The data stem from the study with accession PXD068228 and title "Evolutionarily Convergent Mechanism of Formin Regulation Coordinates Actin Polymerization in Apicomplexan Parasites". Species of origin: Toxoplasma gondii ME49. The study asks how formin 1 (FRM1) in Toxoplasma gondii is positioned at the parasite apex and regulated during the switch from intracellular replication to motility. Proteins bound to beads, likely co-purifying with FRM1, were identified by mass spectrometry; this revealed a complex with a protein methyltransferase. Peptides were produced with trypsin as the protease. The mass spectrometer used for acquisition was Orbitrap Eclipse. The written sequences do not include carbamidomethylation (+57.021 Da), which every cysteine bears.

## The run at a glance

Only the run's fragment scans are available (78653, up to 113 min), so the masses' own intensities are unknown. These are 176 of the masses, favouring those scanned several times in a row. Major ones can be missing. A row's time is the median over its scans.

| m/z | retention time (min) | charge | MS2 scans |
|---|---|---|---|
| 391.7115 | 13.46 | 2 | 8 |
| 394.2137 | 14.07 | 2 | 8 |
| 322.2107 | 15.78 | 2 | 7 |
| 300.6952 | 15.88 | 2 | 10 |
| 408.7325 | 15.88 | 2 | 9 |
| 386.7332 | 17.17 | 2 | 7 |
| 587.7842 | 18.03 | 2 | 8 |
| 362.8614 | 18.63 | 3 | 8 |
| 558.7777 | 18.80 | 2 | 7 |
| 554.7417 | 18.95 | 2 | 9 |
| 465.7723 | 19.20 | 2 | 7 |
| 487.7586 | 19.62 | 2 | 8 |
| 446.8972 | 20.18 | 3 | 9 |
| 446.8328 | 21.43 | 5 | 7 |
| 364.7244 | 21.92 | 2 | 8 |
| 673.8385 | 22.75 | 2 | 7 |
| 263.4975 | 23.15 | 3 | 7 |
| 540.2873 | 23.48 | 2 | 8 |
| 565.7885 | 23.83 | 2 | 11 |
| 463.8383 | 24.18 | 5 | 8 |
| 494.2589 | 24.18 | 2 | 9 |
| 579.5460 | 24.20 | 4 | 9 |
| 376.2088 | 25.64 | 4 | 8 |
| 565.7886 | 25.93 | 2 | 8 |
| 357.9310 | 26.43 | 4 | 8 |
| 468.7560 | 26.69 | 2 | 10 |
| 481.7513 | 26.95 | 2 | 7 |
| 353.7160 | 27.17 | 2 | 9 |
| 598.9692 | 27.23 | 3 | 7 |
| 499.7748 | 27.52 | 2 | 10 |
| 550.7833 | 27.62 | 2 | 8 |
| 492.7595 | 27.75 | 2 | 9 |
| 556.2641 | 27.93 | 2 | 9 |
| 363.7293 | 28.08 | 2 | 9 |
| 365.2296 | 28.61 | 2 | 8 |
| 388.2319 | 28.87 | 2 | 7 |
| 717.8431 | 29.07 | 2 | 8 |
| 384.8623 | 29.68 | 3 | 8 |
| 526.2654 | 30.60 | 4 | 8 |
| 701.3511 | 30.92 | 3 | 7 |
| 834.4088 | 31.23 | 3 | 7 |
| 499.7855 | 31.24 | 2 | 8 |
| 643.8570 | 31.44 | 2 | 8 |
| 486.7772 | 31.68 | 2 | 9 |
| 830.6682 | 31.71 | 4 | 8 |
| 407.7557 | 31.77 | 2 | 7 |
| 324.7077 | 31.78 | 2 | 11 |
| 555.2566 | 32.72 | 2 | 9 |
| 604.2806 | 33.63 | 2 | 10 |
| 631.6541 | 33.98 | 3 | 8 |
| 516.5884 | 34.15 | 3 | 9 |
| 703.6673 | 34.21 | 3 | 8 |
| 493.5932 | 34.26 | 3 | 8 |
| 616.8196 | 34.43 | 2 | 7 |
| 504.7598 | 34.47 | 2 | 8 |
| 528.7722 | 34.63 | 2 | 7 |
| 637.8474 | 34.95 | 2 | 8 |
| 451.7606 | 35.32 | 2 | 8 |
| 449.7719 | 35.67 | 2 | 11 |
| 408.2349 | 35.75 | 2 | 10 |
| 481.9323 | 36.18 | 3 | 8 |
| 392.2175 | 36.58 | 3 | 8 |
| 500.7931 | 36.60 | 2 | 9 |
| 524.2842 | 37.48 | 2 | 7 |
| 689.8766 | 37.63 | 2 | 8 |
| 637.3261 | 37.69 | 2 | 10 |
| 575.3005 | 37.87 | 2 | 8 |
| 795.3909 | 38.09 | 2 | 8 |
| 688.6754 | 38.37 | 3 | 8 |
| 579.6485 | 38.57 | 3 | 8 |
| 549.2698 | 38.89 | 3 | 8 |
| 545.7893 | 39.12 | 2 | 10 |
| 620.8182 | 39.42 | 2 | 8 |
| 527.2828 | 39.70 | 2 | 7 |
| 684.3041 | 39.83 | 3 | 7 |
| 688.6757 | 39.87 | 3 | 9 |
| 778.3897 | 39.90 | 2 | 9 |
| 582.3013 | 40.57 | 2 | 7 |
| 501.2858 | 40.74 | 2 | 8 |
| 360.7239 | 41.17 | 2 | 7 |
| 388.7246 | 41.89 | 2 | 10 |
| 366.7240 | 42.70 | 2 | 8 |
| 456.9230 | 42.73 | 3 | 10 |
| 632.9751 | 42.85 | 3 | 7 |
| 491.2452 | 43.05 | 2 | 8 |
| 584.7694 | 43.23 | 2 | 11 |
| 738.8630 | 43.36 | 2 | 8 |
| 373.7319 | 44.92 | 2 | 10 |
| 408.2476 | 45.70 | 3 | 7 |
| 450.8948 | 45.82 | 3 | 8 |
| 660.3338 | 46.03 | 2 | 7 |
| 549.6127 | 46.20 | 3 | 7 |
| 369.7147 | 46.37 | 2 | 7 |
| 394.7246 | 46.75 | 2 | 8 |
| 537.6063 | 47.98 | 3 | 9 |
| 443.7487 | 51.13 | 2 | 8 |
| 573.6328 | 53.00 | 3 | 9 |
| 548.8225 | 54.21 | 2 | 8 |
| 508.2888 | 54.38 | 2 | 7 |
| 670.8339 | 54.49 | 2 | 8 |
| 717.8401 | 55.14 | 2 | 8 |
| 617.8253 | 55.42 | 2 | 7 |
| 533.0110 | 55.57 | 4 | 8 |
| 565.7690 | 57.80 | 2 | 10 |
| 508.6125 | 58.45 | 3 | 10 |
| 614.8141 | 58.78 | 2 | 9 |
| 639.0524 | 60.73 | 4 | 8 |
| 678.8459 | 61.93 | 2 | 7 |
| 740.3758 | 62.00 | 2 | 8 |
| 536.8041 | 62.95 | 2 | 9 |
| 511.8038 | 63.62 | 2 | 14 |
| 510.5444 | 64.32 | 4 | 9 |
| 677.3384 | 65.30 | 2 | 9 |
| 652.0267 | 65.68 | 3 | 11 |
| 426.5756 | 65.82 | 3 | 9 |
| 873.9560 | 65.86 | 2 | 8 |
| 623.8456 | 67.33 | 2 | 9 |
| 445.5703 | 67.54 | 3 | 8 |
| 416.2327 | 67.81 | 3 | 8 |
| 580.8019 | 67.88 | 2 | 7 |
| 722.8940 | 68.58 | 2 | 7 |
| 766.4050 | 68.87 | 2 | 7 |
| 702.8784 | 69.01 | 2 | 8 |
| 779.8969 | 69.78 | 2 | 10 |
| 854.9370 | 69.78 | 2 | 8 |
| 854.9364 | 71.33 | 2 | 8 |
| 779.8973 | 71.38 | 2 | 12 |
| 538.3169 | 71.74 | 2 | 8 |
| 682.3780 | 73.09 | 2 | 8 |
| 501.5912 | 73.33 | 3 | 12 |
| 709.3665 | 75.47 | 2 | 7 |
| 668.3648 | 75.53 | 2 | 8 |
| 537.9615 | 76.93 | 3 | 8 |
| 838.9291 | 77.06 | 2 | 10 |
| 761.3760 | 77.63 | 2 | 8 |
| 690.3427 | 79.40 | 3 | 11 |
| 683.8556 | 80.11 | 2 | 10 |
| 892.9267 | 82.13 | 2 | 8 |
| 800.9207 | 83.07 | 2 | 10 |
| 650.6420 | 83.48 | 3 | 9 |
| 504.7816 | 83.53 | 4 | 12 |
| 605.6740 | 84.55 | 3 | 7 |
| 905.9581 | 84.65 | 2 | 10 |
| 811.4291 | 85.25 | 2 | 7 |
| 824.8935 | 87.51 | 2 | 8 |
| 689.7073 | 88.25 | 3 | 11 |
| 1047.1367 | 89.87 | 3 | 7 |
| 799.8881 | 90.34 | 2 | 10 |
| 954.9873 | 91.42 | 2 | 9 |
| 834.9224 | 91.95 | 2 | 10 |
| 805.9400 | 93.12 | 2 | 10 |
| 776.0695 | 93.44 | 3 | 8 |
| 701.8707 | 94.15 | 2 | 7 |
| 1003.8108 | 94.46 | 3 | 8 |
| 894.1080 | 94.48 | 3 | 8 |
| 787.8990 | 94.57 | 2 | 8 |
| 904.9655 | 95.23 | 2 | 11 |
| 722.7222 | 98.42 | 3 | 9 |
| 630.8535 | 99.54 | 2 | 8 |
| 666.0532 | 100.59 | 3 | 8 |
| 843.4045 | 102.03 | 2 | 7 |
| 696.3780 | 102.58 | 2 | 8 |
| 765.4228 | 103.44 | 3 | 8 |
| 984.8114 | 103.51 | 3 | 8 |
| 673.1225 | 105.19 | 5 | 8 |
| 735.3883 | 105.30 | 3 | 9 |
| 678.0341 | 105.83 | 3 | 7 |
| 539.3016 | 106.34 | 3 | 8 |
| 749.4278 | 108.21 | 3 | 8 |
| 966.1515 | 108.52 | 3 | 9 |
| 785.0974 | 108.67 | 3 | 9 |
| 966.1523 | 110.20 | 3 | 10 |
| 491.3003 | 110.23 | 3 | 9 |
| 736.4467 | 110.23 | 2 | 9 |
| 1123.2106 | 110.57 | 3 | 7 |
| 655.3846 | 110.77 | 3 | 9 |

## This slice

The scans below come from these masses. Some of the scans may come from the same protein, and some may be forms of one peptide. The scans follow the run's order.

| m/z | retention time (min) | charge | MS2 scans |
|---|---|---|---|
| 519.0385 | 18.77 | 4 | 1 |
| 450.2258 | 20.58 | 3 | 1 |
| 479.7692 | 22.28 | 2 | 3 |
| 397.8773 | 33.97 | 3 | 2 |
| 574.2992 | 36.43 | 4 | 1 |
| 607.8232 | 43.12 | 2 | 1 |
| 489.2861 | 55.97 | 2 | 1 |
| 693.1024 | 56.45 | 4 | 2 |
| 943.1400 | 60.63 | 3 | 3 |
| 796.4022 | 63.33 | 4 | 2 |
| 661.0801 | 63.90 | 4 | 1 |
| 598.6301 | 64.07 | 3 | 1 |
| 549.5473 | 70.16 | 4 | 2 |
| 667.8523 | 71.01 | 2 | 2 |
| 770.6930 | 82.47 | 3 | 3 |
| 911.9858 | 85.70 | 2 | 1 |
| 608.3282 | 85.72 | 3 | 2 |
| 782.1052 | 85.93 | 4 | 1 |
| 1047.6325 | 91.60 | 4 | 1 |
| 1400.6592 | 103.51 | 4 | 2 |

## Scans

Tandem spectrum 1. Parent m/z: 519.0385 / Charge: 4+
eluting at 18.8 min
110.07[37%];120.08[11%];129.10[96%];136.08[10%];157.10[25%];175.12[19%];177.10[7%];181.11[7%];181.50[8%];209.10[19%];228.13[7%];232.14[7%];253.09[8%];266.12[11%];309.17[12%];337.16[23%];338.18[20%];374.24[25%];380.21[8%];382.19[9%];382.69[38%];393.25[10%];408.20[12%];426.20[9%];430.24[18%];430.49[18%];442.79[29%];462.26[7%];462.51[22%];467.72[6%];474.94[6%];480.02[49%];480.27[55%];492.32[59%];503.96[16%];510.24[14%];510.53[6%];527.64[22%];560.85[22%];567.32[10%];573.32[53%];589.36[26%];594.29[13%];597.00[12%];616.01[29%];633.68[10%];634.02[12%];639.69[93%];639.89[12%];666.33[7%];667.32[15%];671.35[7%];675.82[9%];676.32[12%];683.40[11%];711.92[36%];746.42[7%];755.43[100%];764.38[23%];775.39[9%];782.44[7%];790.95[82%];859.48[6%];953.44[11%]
ID: GVAGAHASGSTGHVAK(+42.05)VAGGALR
Certainty: likely, 80%
From: LsmAD domain-containing protein (TGME49_231440, S8F652), if the peptide is right
Ion assignments: immonium H 110.07, a2+ 129.10, b2+ 157.10, y1+ 175.12, int(AH-CO) 181.11, int(AH) 209.10, b3+ 228.13, int(GAH) 266.12, int(AGAH) 337.16, b5-H2O+ 338.18, y11+++ 374.24, y12+++ 393.25, y9++ 442.79, y20++++ 462.26, y15+++ 474.94, y21++++ 480.02, y21++++ iso1 480.27, y10++ 492.32, y16+++ 503.96, y17+++ 527.64, y11++ 560.85, y18+++ 573.32, y12++ 589.36, y19+++ 597.00, y20+++ 616.01, b22+++ 633.68, b22+++ iso1 634.02, y21+++ 639.69, y13++ 639.89, y14++ 683.40, y15++ 711.92, y16++ 755.43, y17-NH3++ 782.44, y17++ 790.95, y18++ 859.48

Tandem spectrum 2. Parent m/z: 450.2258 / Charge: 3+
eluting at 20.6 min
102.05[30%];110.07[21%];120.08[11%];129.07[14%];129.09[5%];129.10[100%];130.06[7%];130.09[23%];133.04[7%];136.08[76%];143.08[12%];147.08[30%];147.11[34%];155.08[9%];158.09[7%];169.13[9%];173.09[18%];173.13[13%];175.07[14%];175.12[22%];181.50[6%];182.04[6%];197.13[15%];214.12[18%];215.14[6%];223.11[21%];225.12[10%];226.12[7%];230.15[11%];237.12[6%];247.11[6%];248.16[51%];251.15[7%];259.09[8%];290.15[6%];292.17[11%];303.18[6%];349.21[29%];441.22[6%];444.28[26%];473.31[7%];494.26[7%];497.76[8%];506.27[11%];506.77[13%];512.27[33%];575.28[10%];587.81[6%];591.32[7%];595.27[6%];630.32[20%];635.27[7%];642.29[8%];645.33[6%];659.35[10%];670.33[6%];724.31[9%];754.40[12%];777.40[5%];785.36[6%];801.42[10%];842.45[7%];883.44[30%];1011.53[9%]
ID: SSYKEELYTTK
Certainty: confident, 99%
From: LsmAD domain-containing protein (TGME49_231440, S8F652)
Ion assignments: immonium E 102.05, y1-H2O+ 129.10, y1-NH3+ 130.09, immonium Y 136.08, a2+ 147.08, y1+ 147.11, b2+ 175.07, y2-H2O+ 230.15, y2+ 248.16, int(EE) 259.09, int(YK) 292.17, y3+ 349.21, y4-H2O+ 494.26, y8-NH3++ 497.76, y8++ 506.27, y8++ iso1 506.77, y4+ 512.27, y9++ 587.81, b5+ 595.27, b6+ 724.31, y6+ 754.40, y7+ 883.44, y8+ 1011.53

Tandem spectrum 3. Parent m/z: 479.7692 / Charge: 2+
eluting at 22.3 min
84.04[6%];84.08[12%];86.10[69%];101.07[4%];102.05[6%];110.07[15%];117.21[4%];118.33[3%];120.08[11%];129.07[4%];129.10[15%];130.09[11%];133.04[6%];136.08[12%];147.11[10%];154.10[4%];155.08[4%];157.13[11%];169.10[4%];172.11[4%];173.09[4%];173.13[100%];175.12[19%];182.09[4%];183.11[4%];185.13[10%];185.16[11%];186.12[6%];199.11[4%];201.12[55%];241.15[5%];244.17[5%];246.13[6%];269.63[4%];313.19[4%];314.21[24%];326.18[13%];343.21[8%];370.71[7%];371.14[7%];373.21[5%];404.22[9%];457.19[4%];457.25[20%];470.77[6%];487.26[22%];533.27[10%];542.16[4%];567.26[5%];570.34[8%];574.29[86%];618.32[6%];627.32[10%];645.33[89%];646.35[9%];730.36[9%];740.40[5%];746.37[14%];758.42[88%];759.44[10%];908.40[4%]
ID: SILASGSPAR
Certainty: confident, 99%
From: LsmAD domain-containing protein (TGME49_231440, S8F652)
Ion assignments: immonium L/I 86.10, int(LA-CO) 157.13, int(PA) 169.10, a2+ 173.13, y1+ 175.12, b2-H2O+ 183.11, int(LA) 185.13, b2+ 201.12, b3+ 314.21, y3-NH3+ 326.18, y3+ 343.21, y8-H2O++ 370.71, precursor-H2O++ 470.77, y5+ 487.26, y6+ 574.29, y7-H2O+ 627.32, y7+ 645.33, y8+ 758.42

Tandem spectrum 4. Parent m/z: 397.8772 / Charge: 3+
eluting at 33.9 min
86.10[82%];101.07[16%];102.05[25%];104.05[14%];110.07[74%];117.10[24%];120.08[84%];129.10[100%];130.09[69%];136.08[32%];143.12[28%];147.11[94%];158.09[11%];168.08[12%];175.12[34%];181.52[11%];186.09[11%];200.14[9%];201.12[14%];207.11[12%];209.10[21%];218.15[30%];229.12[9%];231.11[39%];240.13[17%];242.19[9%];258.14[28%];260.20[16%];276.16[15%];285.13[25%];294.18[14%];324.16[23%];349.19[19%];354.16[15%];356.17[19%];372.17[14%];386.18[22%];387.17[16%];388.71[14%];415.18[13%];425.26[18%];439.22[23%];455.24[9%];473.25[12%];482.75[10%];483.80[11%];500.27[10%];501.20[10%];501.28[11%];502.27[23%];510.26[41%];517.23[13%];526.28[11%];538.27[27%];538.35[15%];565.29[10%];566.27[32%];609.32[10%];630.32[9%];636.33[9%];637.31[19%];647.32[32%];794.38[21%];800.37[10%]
ID: VQGLFHAYEK
Certainty: confident, 99%
From: LsmAD domain-containing protein (TGME49_231440, S8F652)
Ion assignments: immonium L/I 86.10, immonium Q 101.07, immonium E 102.05, immonium H 110.07, immonium F 120.08, y1-H2O+ 129.10, y1-NH3+ 130.09, immonium Y 136.08, y1+ 147.11, int(QG-CO) 158.09, int(QG) 186.09, a2+ 200.14, int(HA) 209.10, y2-H2O+ 258.14, y2+ 276.16, int(FH) 285.13, y5++ 324.16, int(FHA) 356.17, int(HAY) 372.17, y3+ 439.22, int(GLFH) 455.24, y8++ 482.75, y4+ 510.26, y5+ 647.32, y6+ 794.38

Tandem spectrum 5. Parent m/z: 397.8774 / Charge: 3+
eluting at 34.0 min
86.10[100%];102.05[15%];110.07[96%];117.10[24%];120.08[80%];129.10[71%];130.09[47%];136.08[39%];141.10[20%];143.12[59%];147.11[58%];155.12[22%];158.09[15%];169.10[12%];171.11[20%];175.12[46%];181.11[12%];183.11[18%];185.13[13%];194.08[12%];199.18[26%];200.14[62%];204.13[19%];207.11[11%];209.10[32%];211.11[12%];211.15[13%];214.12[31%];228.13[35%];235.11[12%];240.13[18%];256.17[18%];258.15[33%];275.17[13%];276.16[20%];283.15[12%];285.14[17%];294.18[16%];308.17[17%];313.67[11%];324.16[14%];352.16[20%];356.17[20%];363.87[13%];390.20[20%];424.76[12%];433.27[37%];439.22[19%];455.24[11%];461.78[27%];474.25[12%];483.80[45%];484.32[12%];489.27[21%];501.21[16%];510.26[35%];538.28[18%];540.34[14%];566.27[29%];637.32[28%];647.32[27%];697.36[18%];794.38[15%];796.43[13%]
The same precursor as scan 4 and at about the same time. The peaks in common include that scan's y1+, y2+, y3+, y4+, y5+, y5++ and y6+.
ID: VQGLFHAYEK
Certainty: confident, 99%
From: LsmAD domain-containing protein (TGME49_231440, S8F652)
Ion assignments: immonium L/I 86.10, immonium E 102.05, immonium H 110.07, immonium F 120.08, y1-H2O+ 129.10, y1-NH3+ 130.09, immonium Y 136.08, int(GL-CO) 143.12, y1+ 147.11, int(GL) 171.11, int(HA-CO) 181.11, a2+ 200.14, int(AY-CO) 207.11, int(HA) 209.10, b2-NH3+ 211.11, b2+ 228.13, int(AY) 235.11, y2-H2O+ 258.15, y2+ 276.16, int(FH) 285.14, y5++ 324.16, int(FHA) 356.17, y3+ 439.22, int(GLFH) 455.24, int(HAYE) 501.21, y4+ 510.26, y5+ 647.32, y6+ 794.38

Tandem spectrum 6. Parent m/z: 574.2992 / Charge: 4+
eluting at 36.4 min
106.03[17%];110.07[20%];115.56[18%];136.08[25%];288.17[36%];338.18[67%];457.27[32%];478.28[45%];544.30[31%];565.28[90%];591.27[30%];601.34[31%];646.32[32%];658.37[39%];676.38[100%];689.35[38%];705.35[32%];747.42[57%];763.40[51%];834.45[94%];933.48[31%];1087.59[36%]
ID: VHTPALGAAGGAM(+15.99)GPGVASTPPPHK
Certainty: probable, 90%
From: LsmAD domain-containing protein (TGME49_231440, S8F652)
Ion assignments: immonium H 110.07, y5++ 288.17, b3+ 338.18, y4+ 478.28, y11++ 544.30, b6-H2O+ 601.34, y13++ 646.32, b7-H2O+ 658.37, b7+ 676.38, b8+ 747.42, y7+ 763.40, y8+ 834.45, y11+ 1087.59

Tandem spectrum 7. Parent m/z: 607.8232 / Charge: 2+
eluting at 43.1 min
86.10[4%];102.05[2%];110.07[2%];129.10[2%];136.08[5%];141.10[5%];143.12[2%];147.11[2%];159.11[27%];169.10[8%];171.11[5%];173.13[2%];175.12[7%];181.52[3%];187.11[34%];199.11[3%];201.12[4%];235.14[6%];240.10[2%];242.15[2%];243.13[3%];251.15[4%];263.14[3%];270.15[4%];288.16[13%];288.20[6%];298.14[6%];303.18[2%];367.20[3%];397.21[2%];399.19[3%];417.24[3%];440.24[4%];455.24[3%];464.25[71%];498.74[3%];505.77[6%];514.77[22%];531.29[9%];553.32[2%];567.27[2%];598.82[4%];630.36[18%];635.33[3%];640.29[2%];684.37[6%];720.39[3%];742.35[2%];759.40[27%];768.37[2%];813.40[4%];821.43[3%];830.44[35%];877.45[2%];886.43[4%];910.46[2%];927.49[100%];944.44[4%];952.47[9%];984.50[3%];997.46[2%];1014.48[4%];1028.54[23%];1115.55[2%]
ID: SVTPAEVNELR
Certainty: confident, 99%
From: LsmAD domain-containing protein (TGME49_231440, S8F652)
Ion assignments: immonium L/I 86.10, immonium E 102.05, a2+ 159.11, b2-H2O+ 169.10, int(TP-CO) 171.11, int(VT-CO) 173.13, y1+ 175.12, b2+ 187.11, int(TP) 199.11, int(VT) 201.12, int(EL) 243.13, b3-H2O+ 270.15, b3+ 288.16, y2+ 288.20, int(PAE) 298.14, b4-H2O+ 367.20, int(PAEV) 397.21, int(TPAE) 399.19, y3+ 417.24, y8-H2O++ 455.24, y8++ 464.25, y9-H2O++ 505.77, y9++ 514.77, y4+ 531.29, b6-H2O+ 567.27, precursor-H2O++ 598.82, y5+ 630.36, int(PAEVNE) 640.29, y6+ 759.40, y7+ 830.44, y8-NH3+ 910.46, y8+ 927.49, y9+ 1028.54
Probably mixed in: LHQQQLEMEMLHQR, charge 3, m/z 607.63; its peaks: b2+ 251.15, y2+ 303.18, y3+ 440.24, y4+ 553.32, b5+ 635.33, y5+ 684.37, b7+ 877.45, y7+ 944.44

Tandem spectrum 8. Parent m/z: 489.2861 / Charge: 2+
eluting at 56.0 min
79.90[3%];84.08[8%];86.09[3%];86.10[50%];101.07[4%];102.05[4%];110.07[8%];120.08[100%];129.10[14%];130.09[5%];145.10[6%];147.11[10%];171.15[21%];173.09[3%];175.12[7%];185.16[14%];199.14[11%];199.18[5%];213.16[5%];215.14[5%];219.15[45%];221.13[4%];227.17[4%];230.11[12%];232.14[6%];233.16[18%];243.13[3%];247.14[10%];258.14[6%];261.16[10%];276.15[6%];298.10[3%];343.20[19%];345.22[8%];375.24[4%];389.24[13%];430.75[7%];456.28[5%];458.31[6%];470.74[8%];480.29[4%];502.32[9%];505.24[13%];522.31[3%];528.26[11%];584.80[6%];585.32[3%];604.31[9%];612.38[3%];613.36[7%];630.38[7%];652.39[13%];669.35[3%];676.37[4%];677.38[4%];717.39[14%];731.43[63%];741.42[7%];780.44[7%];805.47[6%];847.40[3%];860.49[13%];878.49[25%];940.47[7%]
ID: VFTQLLEK
Certainty: confident, 99%
From: LsmAD domain-containing protein (TGME49_231440, S8F652)
Ion assignments: immonium K-NH3 84.08, immonium L/I 86.10, immonium Q 101.07, immonium E 102.05, immonium F 120.08, y1-H2O+ 129.10, y1-NH3+ 130.09, y1+ 147.11, int(LL-CO) 199.18, int(LE-CO) 215.14, a2+ 219.15, int(LL) 227.17, int(TQ) 230.11, int(LE) 243.13, b2+ 247.14, y2-H2O+ 258.14, y2+ 276.15, int(TQL) 343.20, y3+ 389.24, y7-H2O++ 430.75, int(TQLL) 456.28, precursor-H2O++ 480.29, y4+ 502.32, y5-H2O+ 612.38, y5-NH3+ 613.36, y5+ 630.38, y6+ 731.43, y7-H2O+ 860.49, y7+ 878.49
Probably mixed in: VVVIDCQGHLLGR, charge 3, m/z 489.27; its peaks: y1+ 175.12, b2+ 199.14, y2+ 232.14, y3+ 345.22, y4+ 458.31, y6+ 652.39, y7+ 780.44, y8+ 940.47

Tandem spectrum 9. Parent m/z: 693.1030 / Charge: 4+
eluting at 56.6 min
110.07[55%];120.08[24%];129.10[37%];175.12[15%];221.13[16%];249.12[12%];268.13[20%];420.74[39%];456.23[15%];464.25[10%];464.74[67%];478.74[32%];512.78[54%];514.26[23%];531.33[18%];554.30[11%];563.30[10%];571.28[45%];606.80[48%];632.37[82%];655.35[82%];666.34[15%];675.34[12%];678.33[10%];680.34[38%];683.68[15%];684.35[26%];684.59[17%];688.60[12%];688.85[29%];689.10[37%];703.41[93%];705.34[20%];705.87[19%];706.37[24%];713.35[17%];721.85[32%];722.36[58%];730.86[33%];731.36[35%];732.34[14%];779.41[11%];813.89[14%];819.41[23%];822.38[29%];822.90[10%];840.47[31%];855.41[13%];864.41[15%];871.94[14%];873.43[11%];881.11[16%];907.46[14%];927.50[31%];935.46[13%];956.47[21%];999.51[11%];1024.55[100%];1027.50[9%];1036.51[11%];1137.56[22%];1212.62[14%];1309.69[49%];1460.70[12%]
ID: KGFQFNPHANAFTPSTPSHATAATLR
Certainty: confident, 99%
From: LsmAD domain-containing protein (TGME49_231440, S8F652)
Ion assignments: immonium H 110.07, immonium F 120.08, y1+ 175.12, int(FT-CO) 221.13, int(FT) 249.12, y8++ 420.74, y9++ 464.25, b8++ 478.74, y10++ 512.78, b9++ 514.26, y5+ 531.33, y11-H2O++ 554.30, y11++ 563.30, b10++ 571.28, b11++ 606.80, y6+ 632.37, y13++ 655.35, b12++ 680.34, precursor-H2O++++ 688.60, precursor-NH3++++ 688.85, precursor-NH3++++ iso1 689.10, y7+ 703.41, b6-NH3+ 705.34, y14++ 705.87, y14++ iso1 706.37, b20+++ 713.35, b13-H2O++ 721.85, b6+ 722.36, b13++ 730.86, b13++ iso1 731.36, y15++ 779.41, b15-H2O++ 813.89, b7+ 819.41, b15++ 822.90, y8+ 840.47, b16-H2O++ 864.41, y17++ 871.94, b16++ 873.43, y25+++ 881.11, y18++ 907.46, y9+ 927.50, b8+ 956.47, a9+ 999.51, y10+ 1024.55, b9+ 1027.50, y12+ 1212.62, y13+ 1309.69, b13+ 1460.70

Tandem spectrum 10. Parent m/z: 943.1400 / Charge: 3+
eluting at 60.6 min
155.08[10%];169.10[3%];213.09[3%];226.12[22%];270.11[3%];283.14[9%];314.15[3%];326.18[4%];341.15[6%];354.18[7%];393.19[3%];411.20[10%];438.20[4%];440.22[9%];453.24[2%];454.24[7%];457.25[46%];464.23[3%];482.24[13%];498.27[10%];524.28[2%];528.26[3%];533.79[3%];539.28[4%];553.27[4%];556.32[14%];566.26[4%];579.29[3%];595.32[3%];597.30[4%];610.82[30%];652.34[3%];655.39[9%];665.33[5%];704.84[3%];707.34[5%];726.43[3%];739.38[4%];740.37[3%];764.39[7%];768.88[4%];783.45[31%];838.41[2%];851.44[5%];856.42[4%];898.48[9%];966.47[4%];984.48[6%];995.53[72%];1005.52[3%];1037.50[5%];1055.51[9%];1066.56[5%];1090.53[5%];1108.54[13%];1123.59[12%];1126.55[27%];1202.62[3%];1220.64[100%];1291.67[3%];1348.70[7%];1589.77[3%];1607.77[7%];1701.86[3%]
ID: ASTGASGPGGLQAAPAGGAGAPGAPDGAVVPQGR
Certainty: probable, 90%
From: LsmAD domain-containing protein (TGME49_231440, S8F652)
Ion assignments: int(GP) 155.08, int(AP) 169.10, int(PD) 213.09, int(PQ) 226.12, int(PDG) 270.11, int(PQG) 283.14, int(GAPD) 341.15, int(PAGGA) 354.18, int(PAGGAG) 411.20, int(PGAPD) 438.20, int(PGGLQ) 453.24, y4+ 457.25, y10++ 498.27, int(PGGLQA) 524.28, y11++ 533.79, int(PDGAVV) 539.28, y5+ 556.32, y13++ 610.82, y6+ 655.39, y7+ 726.43, y8+ 783.45, b11-H2O+ 838.41, y20++ 851.44, b11+ 856.42, y9+ 898.48, b12-H2O+ 966.47, b12+ 984.48, y10+ 995.53, b13-H2O+ 1037.50, b13+ 1055.51, y11+ 1066.56, b14-H2O+ 1108.54, y12+ 1123.59, b14+ 1126.55, y13-H2O+ 1202.62, y13+ 1220.64, y15+ 1348.70, b21-H2O+ 1589.77, b21+ 1607.77, y20+ 1701.86

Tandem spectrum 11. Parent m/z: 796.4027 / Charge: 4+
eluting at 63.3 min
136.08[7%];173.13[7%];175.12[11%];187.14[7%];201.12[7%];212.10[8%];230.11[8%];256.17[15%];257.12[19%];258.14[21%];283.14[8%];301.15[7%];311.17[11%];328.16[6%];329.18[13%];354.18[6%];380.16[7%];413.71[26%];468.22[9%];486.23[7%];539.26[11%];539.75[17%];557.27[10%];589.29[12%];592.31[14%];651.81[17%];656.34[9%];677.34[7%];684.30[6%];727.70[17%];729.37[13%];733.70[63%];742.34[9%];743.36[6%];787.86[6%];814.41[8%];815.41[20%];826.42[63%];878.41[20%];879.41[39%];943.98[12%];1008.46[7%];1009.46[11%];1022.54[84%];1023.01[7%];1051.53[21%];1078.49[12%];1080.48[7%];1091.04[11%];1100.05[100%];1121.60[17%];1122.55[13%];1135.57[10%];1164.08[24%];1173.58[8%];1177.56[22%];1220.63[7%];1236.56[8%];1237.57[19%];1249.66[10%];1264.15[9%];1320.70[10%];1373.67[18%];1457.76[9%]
ID: AGQASAAVSLGAPGGTGSLGDHAQVPVPHSVSGSR
Certainty: confident, 99%
From: LsmAD domain-containing protein (TGME49_231440, S8F652)
Ion assignments: int(SL-CO) 173.13, y1+ 175.12, int(SL) 201.12, int(PGG) 212.10, int(ASA) 230.11, b3+ 257.12, int(AVS) 258.14, int(GAPG) 283.14, int(ASAA) 301.15, b4+ 328.16, int(SAAV) 329.18, y8++ 413.71, b6-H2O+ 468.22, b6+ 486.23, b7-H2O+ 539.26, b7+ 557.27, y6+ 592.31, b8+ 656.34, y7+ 729.37, y23+++ 733.70, b9+ 743.36, y16++ 815.41, y8+ 826.42, y19++ 943.98, y10+ 1022.54, y21++ 1023.01, y22++ 1051.53, y23-H2O++ 1091.04, y23++ 1100.05, y11+ 1121.60, y24++ 1135.57, y25++ 1164.08, y26++ 1220.63, y12+ 1249.66, y27++ 1264.15, y13+ 1320.70, y14+ 1457.76

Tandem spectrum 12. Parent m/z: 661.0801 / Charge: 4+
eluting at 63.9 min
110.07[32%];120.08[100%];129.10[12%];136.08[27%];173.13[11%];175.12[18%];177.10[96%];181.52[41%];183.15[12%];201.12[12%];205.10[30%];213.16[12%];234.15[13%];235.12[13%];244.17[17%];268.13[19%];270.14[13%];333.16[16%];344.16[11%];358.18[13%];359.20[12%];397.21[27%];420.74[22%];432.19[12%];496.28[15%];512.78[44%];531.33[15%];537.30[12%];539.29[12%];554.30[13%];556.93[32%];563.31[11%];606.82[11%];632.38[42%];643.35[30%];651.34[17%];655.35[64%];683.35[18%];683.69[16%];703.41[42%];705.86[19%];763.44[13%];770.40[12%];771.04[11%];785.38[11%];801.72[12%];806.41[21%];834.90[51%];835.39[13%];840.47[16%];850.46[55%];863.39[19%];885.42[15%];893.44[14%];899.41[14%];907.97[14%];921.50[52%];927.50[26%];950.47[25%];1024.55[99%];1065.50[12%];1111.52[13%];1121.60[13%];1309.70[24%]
Compared with scan 9, this peptide measures about 128.09 Da lighter. Recurring here: that scan's y8++, y9+, y10+, y10++, y11++, y13+, y13++ and y14++. Shifted by that mass: scan 9's b9+ to 899.41 (b8+ here).
ID: GFQFNPHANAFTPSTPSHATAATLR
Certainty: confident, 99%
From: LsmAD domain-containing protein (TGME49_231440, S8F652)
Ion assignments: immonium H 110.07, immonium F 120.08, y1+ 175.12, a2+ 177.10, b2+ 205.10, int(PH) 235.12, b3+ 333.16, y8++ 420.74, y10++ 512.78, y5+ 531.33, y11-H2O++ 554.30, y11++ 563.31, y12++ 606.82, y6+ 632.38, y13++ 655.35, y20+++ 683.35, y7+ 703.41, y14++ 705.86, y22+++ 770.40, b23+++ 785.38, y16-NH3++ 806.41, y8+ 840.47, b8+ 899.41, y9+ 927.50, y10+ 1024.55, y13+ 1309.70

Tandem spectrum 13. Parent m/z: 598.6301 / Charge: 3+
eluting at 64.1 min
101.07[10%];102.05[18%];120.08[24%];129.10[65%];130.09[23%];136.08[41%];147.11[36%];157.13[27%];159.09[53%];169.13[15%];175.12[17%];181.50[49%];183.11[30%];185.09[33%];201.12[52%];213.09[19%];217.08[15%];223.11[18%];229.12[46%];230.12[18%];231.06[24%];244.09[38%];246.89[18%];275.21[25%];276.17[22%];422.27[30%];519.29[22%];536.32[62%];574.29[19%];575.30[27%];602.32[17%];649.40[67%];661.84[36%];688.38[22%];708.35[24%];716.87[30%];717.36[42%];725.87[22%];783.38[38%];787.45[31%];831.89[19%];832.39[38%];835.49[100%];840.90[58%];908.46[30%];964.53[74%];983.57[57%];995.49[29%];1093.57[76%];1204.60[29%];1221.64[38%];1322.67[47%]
ID: LDDQTQEEWLNFKK
Certainty: confident, 99%
From: LsmAD domain-containing protein (TGME49_231440, S8F652)
Ion assignments: immonium Q 101.07, immonium E 102.05, immonium F 120.08, y1-H2O+ 129.10, y1-NH3+ 130.09, y1+ 147.11, immonium W 159.09, a2+ 201.12, b2+ 229.12, int(QT) 230.12, int(DD) 231.06, int(DQ) 244.09, y2+ 275.21, int(FK) 276.17, y3+ 422.27, y4-NH3+ 519.29, y4+ 536.32, y5+ 649.40, y10++ 661.84, y11-H2O++ 716.87, y11-NH3++ 717.36, y11++ 725.87, y12++ 783.38, y13-H2O++ 831.89, y13-NH3++ 832.39, y6+ 835.49, y13++ 840.90, y7+ 964.53, y8+ 1093.57, y9-NH3+ 1204.60, y9+ 1221.64, y10+ 1322.67

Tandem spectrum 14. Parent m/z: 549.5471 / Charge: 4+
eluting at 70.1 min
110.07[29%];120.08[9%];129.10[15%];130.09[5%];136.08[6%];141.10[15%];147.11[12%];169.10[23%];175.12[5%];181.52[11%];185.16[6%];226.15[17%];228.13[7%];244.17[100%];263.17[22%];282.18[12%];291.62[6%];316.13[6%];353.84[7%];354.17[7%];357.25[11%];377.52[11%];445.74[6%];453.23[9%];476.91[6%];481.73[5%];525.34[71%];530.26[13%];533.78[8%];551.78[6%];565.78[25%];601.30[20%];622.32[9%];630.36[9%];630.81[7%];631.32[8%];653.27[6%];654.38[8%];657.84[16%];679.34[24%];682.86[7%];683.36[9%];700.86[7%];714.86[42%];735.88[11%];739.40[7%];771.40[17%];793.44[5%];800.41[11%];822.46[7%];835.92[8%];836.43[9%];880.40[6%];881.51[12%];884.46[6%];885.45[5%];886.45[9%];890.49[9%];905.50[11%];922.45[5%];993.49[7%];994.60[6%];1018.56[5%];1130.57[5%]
ID: APAM(+15.99)HELGGIHALNLEPALPK
Certainty: confident, 99%
From: LsmAD domain-containing protein (TGME49_231440, S8F652)
Ion assignments: immonium H 110.07, y1-H2O+ 129.10, y1-NH3+ 130.09, a2+ 141.10, y1+ 147.11, b2+ 169.10, y2-H2O+ 226.15, int(LN) 228.13, y2+ 244.17, y5++ 263.17, int(PAL) 282.18, int(PAM(+15.99)) 316.13, y3+ 357.25, b11+++ 377.52, b14+++ 476.91, y5+ 525.34, b11++ 565.78, b12++ 601.30, b6+ 653.27, y6+ 654.38, b13++ 657.84, b14++ 714.86, b15++ 771.40, b16++ 835.92, b16++ iso1 836.43, b9+ 880.40, y8+ 881.51, b17++ 884.46, b10+ 993.49, y9+ 994.60

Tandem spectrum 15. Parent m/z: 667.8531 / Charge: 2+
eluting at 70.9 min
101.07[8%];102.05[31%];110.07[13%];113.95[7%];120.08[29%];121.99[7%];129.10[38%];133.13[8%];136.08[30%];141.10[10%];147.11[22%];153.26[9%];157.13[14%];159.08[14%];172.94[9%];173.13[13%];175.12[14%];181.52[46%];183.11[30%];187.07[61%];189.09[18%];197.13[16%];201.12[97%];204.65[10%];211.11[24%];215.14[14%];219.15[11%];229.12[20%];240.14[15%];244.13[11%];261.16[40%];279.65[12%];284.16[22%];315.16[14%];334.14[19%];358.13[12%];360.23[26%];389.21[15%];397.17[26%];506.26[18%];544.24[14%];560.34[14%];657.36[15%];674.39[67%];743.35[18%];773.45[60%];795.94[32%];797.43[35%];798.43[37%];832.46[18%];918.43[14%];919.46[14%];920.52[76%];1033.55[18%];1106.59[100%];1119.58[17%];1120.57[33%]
ID: EVGEFVNSLVNK
Certainty: confident, 99%
From: LsmAD domain-containing protein (TGME49_231440, S8F652)
Ion assignments: a1+ 102.05, immonium F 120.08, y1-H2O+ 129.10, y1+ 147.11, int(GE-CO) 159.08, int(GE) 187.07, a2+ 201.12, b2-H2O+ 211.11, b2+ 229.12, y2-NH3+ 244.13, y2+ 261.16, int(NSL) 315.16, y3+ 360.23, b4-H2O+ 397.17, b5-H2O+ 544.24, y5+ 560.34, y6-NH3+ 657.36, y6+ 674.39, y7+ 773.45, y8+ 920.52, y10+ 1106.59

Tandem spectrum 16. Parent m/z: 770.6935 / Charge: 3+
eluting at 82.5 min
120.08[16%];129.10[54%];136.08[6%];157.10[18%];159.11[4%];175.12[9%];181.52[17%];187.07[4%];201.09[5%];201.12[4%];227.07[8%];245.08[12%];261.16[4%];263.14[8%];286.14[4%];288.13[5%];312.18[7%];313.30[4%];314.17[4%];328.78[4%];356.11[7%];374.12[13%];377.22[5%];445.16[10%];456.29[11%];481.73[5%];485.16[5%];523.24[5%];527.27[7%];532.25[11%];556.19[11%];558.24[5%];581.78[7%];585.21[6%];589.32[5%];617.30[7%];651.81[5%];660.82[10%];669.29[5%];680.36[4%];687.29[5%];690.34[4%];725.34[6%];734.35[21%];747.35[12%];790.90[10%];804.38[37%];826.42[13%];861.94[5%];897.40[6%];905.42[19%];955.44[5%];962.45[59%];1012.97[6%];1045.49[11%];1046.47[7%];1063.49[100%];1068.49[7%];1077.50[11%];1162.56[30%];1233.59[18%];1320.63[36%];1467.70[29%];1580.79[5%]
ID: GVEDEEALFSAVTGTGGYSQHR
Certainty: confident, 99%
From: LsmAD domain-containing protein (TGME49_231440, S8F652)
Ion assignments: immonium F 120.08, a2+ 129.10, immonium Y 136.08, b2+ 157.10, y1+ 175.12, int(EA) 201.09, int(VT) 201.12, int(ED-H2O) 227.07, int(ED) 245.08, int(LF) 261.16, b3+ 286.14, y2+ 312.18, int(EAL) 314.17, int(EDE-H2O) 356.11, int(EDE) 374.12, int(DEEA) 445.16, y9++ 481.73, y10-H2O++ 523.24, y4+ 527.27, y10++ 532.25, y11++ 581.78, y12++ 617.30, y13-H2O++ 651.81, y13++ 660.82, y5+ 690.34, y14-H2O++ 725.34, y14++ 734.35, y6+ 747.35, y15++ 790.90, y7+ 804.38, y16++ 826.42, y8+ 905.42, y9+ 962.45, y19++ 1012.97, y10-H2O+ 1045.49, y10-NH3+ 1046.47, y10+ 1063.49, b21++ 1068.49, y20++ 1077.50, y11+ 1162.56, y12+ 1233.59, y13+ 1320.63, y14+ 1467.70, y15+ 1580.79

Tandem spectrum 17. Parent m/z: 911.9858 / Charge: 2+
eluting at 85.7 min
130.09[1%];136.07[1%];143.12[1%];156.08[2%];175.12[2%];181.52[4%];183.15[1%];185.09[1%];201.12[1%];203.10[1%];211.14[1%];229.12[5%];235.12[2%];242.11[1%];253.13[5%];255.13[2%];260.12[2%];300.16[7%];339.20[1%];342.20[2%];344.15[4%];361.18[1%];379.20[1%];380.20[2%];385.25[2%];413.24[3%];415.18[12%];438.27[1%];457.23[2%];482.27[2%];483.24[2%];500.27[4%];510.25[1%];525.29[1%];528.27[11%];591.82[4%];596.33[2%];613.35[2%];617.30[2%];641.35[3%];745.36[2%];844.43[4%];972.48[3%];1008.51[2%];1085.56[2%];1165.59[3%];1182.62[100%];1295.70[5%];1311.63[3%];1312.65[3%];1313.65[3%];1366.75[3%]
ID: LDLDAIPLQVQQQADR
Certainty: confident, 99%
From: LsmAD domain-containing protein (TGME49_231440, S8F652)
Ion assignments: y1+ 175.12, int(IP-CO) 183.15, a2+ 201.12, int(IP) 211.14, b2+ 229.12, int(LDA) 300.16, int(PLQ) 339.20, b3+ 342.20, int(DLD) 344.15, y3+ 361.18, int(LDAI) 413.24, int(DLDA) 415.18, int(PLQV) 438.27, b4+ 457.23, a5+ 500.27, b5-H2O+ 510.25, b5+ 528.27, y10++ 591.82, a6+ 613.35, y5+ 617.30, b6+ 641.35, y6+ 745.36, y7+ 844.43, y8+ 972.48, y9+ 1085.56, y10-NH3+ 1165.59, y10+ 1182.62, y11+ 1295.70, y12+ 1366.75

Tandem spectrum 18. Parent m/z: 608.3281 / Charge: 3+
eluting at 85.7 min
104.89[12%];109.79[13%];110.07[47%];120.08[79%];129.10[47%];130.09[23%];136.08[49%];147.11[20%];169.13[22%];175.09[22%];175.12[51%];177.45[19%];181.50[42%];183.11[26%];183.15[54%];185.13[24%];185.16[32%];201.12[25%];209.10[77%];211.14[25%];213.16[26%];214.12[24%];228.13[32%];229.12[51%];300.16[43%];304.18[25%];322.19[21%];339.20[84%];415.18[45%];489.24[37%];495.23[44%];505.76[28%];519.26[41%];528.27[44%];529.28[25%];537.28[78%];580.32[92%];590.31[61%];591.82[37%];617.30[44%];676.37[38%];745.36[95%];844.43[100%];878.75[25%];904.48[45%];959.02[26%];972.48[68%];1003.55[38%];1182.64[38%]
Same neutral mass as scan 17, at another charge and at about the same time. Shared peaks include scan 17's b5+, y1+, y5+, y6+, y7+, y8+, y10+ and y10++.
ID: LDLDAIPLQVQQQADR
Certainty: confident, 99%
From: LsmAD domain-containing protein (TGME49_231440, S8F652)
Ion assignments: y1+ 175.12, a2+ 201.12, b2+ 229.12, int(LDA) 300.16, int(PLQ) 339.20, int(DLDA) 415.18, y4+ 489.24, b5+ 528.27, y10++ 591.82, y5+ 617.30, y6+ 745.36, y7+ 844.43, y8+ 972.48, y10+ 1182.64

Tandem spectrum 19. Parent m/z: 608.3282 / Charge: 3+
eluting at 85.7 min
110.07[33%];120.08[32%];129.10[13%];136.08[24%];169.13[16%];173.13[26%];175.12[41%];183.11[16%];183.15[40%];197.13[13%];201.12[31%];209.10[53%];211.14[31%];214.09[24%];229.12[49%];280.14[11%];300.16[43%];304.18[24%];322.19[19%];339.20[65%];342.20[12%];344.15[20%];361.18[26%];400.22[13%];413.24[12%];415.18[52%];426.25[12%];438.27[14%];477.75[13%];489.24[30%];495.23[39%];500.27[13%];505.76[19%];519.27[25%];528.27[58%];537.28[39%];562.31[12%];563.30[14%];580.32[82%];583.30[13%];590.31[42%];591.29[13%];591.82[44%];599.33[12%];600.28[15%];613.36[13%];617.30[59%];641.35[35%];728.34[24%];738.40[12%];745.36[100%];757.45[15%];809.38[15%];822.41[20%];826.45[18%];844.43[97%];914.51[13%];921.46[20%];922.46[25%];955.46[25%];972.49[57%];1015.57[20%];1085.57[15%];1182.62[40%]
The same precursor as scan 18 and at about the same time. Shared peaks include scan 18's y1+, y4+, y5+, y6+, y7+, y8+, y10+ and y10++.
ID: LDLDAIPLQVQQQADR
Certainty: confident, 99%
From: LsmAD domain-containing protein (TGME49_231440, S8F652)
Ion assignments: y1+ 175.12, int(IP-CO) 183.15, a2+ 201.12, int(IP) 211.14, b2+ 229.12, int(LDA) 300.16, int(PLQ) 339.20, b3+ 342.20, int(DLD) 344.15, y3+ 361.18, int(LDAI) 413.24, int(DLDA) 415.18, int(PLQV) 438.27, y8-H2O++ 477.75, y4+ 489.24, a5+ 500.27, b5+ 528.27, y10-NH3++ 583.30, y10++ 591.82, y5-NH3+ 600.28, a6+ 613.36, y5+ 617.30, b6+ 641.35, y6-NH3+ 728.34, b7+ 738.40, y6+ 745.36, y7+ 844.43, y8-NH3+ 955.46, y8+ 972.49, y9+ 1085.57, y10+ 1182.62

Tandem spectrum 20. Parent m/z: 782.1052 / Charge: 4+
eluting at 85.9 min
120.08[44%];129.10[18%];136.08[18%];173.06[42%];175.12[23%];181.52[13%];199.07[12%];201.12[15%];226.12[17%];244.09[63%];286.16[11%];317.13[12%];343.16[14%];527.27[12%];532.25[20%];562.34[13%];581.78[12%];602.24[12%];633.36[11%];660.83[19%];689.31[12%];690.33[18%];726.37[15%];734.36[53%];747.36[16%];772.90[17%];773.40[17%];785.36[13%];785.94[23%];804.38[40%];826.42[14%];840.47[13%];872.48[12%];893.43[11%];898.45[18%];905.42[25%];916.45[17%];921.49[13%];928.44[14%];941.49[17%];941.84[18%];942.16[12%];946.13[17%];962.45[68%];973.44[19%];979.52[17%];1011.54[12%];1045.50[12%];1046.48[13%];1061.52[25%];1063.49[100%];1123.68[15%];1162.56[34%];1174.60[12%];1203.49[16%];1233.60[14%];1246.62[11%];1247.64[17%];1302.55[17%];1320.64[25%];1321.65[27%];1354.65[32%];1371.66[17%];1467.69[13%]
Relative to scan 16, this peptide measures about 815.33 Da heavier. Recurring here: scan 16's y11+, y11++, y12+, y13+, y13++, y14+, y14++ and y16++.
ID: DGAVDDSRGVEDEEALFSAVTGTGGYSQHR
Certainty: confident, 99%
From: LsmAD domain-containing protein (TGME49_231440, S8F652)
Ion assignments: immonium F 120.08, immonium Y 136.08, b2+ 173.06, y1+ 175.12, int(VT) 201.12, b3+ 244.09, b4+ 343.16, y4+ 527.27, y10++ 532.25, y11++ 581.78, y13++ 660.83, y5+ 690.33, y14++ 734.36, y6+ 747.36, y7+ 804.38, y16++ 826.42, y8+ 905.42, y9+ 962.45, b19-H2O++ 973.44, y10-H2O+ 1045.50, y10-NH3+ 1046.48, y10+ 1063.49, y11+ 1162.56, y12+ 1233.60, y13+ 1320.64, y14+ 1467.69

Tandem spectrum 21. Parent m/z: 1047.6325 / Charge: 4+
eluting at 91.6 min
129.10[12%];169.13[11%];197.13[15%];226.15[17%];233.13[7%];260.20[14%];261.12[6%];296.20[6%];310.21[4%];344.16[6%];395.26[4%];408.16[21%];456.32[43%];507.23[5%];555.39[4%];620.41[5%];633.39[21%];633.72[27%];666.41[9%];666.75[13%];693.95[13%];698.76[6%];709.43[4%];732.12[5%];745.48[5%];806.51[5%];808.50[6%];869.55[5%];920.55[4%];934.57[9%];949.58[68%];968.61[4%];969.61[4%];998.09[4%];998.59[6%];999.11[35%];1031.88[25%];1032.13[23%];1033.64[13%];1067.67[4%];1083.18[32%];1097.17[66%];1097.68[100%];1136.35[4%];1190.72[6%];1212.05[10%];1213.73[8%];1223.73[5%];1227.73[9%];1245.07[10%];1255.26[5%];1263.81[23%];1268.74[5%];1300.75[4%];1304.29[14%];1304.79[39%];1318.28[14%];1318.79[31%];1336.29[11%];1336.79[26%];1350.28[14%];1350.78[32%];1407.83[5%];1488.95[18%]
ID: none found

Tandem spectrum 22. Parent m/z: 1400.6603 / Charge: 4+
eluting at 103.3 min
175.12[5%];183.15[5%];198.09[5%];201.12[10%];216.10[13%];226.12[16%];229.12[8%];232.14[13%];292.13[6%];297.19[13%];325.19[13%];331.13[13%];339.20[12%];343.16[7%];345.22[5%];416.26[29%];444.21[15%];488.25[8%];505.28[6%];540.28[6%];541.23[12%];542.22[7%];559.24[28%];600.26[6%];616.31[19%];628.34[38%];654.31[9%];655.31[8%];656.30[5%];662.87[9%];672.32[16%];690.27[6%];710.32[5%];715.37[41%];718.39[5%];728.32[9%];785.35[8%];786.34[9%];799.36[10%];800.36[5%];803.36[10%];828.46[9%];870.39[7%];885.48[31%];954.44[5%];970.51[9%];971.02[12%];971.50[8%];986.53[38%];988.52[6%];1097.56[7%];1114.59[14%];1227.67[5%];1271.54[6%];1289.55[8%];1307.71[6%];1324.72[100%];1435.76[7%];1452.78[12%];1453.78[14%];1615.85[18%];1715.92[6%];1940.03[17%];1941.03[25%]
ID: none found

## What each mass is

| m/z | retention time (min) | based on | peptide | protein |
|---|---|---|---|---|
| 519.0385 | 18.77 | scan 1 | GVAGAHASGSTGHVAK(+42.05)VAGGALR (uncertain) | LsmAD domain-containing protein (S8F652), if the peptide is right |
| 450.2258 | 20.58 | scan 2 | SSYKEELYTTK | LsmAD domain-containing protein (S8F652) |
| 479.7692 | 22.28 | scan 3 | SILASGSPAR | LsmAD domain-containing protein (S8F652) |
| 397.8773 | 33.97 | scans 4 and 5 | VQGLFHAYEK | LsmAD domain-containing protein (S8F652) |
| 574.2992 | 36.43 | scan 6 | VHTPALGAAGGAM(+15.99)GPGVASTPPPHK | LsmAD domain-containing protein (S8F652) |
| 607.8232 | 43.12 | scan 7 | SVTPAEVNELR | LsmAD domain-containing protein (S8F652) |
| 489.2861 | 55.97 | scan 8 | VFTQLLEK | LsmAD domain-containing protein (S8F652) |
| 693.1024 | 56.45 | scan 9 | KGFQFNPHANAFTPSTPSHATAATLR | LsmAD domain-containing protein (S8F652) |
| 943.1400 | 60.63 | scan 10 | ASTGASGPGGLQAAPAGGAGAPGAPDGAVVPQGR | LsmAD domain-containing protein (S8F652) |
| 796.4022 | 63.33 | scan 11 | AGQASAAVSLGAPGGTGSLGDHAQVPVPHSVSGSR | LsmAD domain-containing protein (S8F652) |
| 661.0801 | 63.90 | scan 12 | GFQFNPHANAFTPSTPSHATAATLR | LsmAD domain-containing protein (S8F652) |
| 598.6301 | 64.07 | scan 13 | LDDQTQEEWLNFKK | LsmAD domain-containing protein (S8F652) |
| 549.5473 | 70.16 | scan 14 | APAM(+15.99)HELGGIHALNLEPALPK | LsmAD domain-containing protein (S8F652) |
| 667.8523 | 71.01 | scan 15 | EVGEFVNSLVNK | LsmAD domain-containing protein (S8F652) |
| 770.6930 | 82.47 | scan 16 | GVEDEEALFSAVTGTGGYSQHR | LsmAD domain-containing protein (S8F652) |
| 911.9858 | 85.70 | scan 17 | LDLDAIPLQVQQQADR | LsmAD domain-containing protein (S8F652) |
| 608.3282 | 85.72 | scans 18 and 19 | LDLDAIPLQVQQQADR | LsmAD domain-containing protein (S8F652) |
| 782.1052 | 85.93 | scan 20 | DGAVDDSRGVEDEEALFSAVTGTGGYSQHR | LsmAD domain-containing protein (S8F652) |
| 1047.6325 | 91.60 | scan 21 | not assigned | - |
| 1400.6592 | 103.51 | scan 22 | not assigned | - |

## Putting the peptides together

- Scans 2, 3, 4, 5, 6, 7, 8, 9, 10, 11, 12, 13, 14, 15, 16, 17, 18, 19 and 20: 16 peptides of LsmAD domain-containing protein (TGME49_231440, S8F652). These scans cover residues 23-33, 56-65, 221-247, 261-290, 433-457, 468-512, 543-550, 591-616, 672-706, 731-764 and 1058-1069 of its 1524 residues. Scan 1 may belong here too.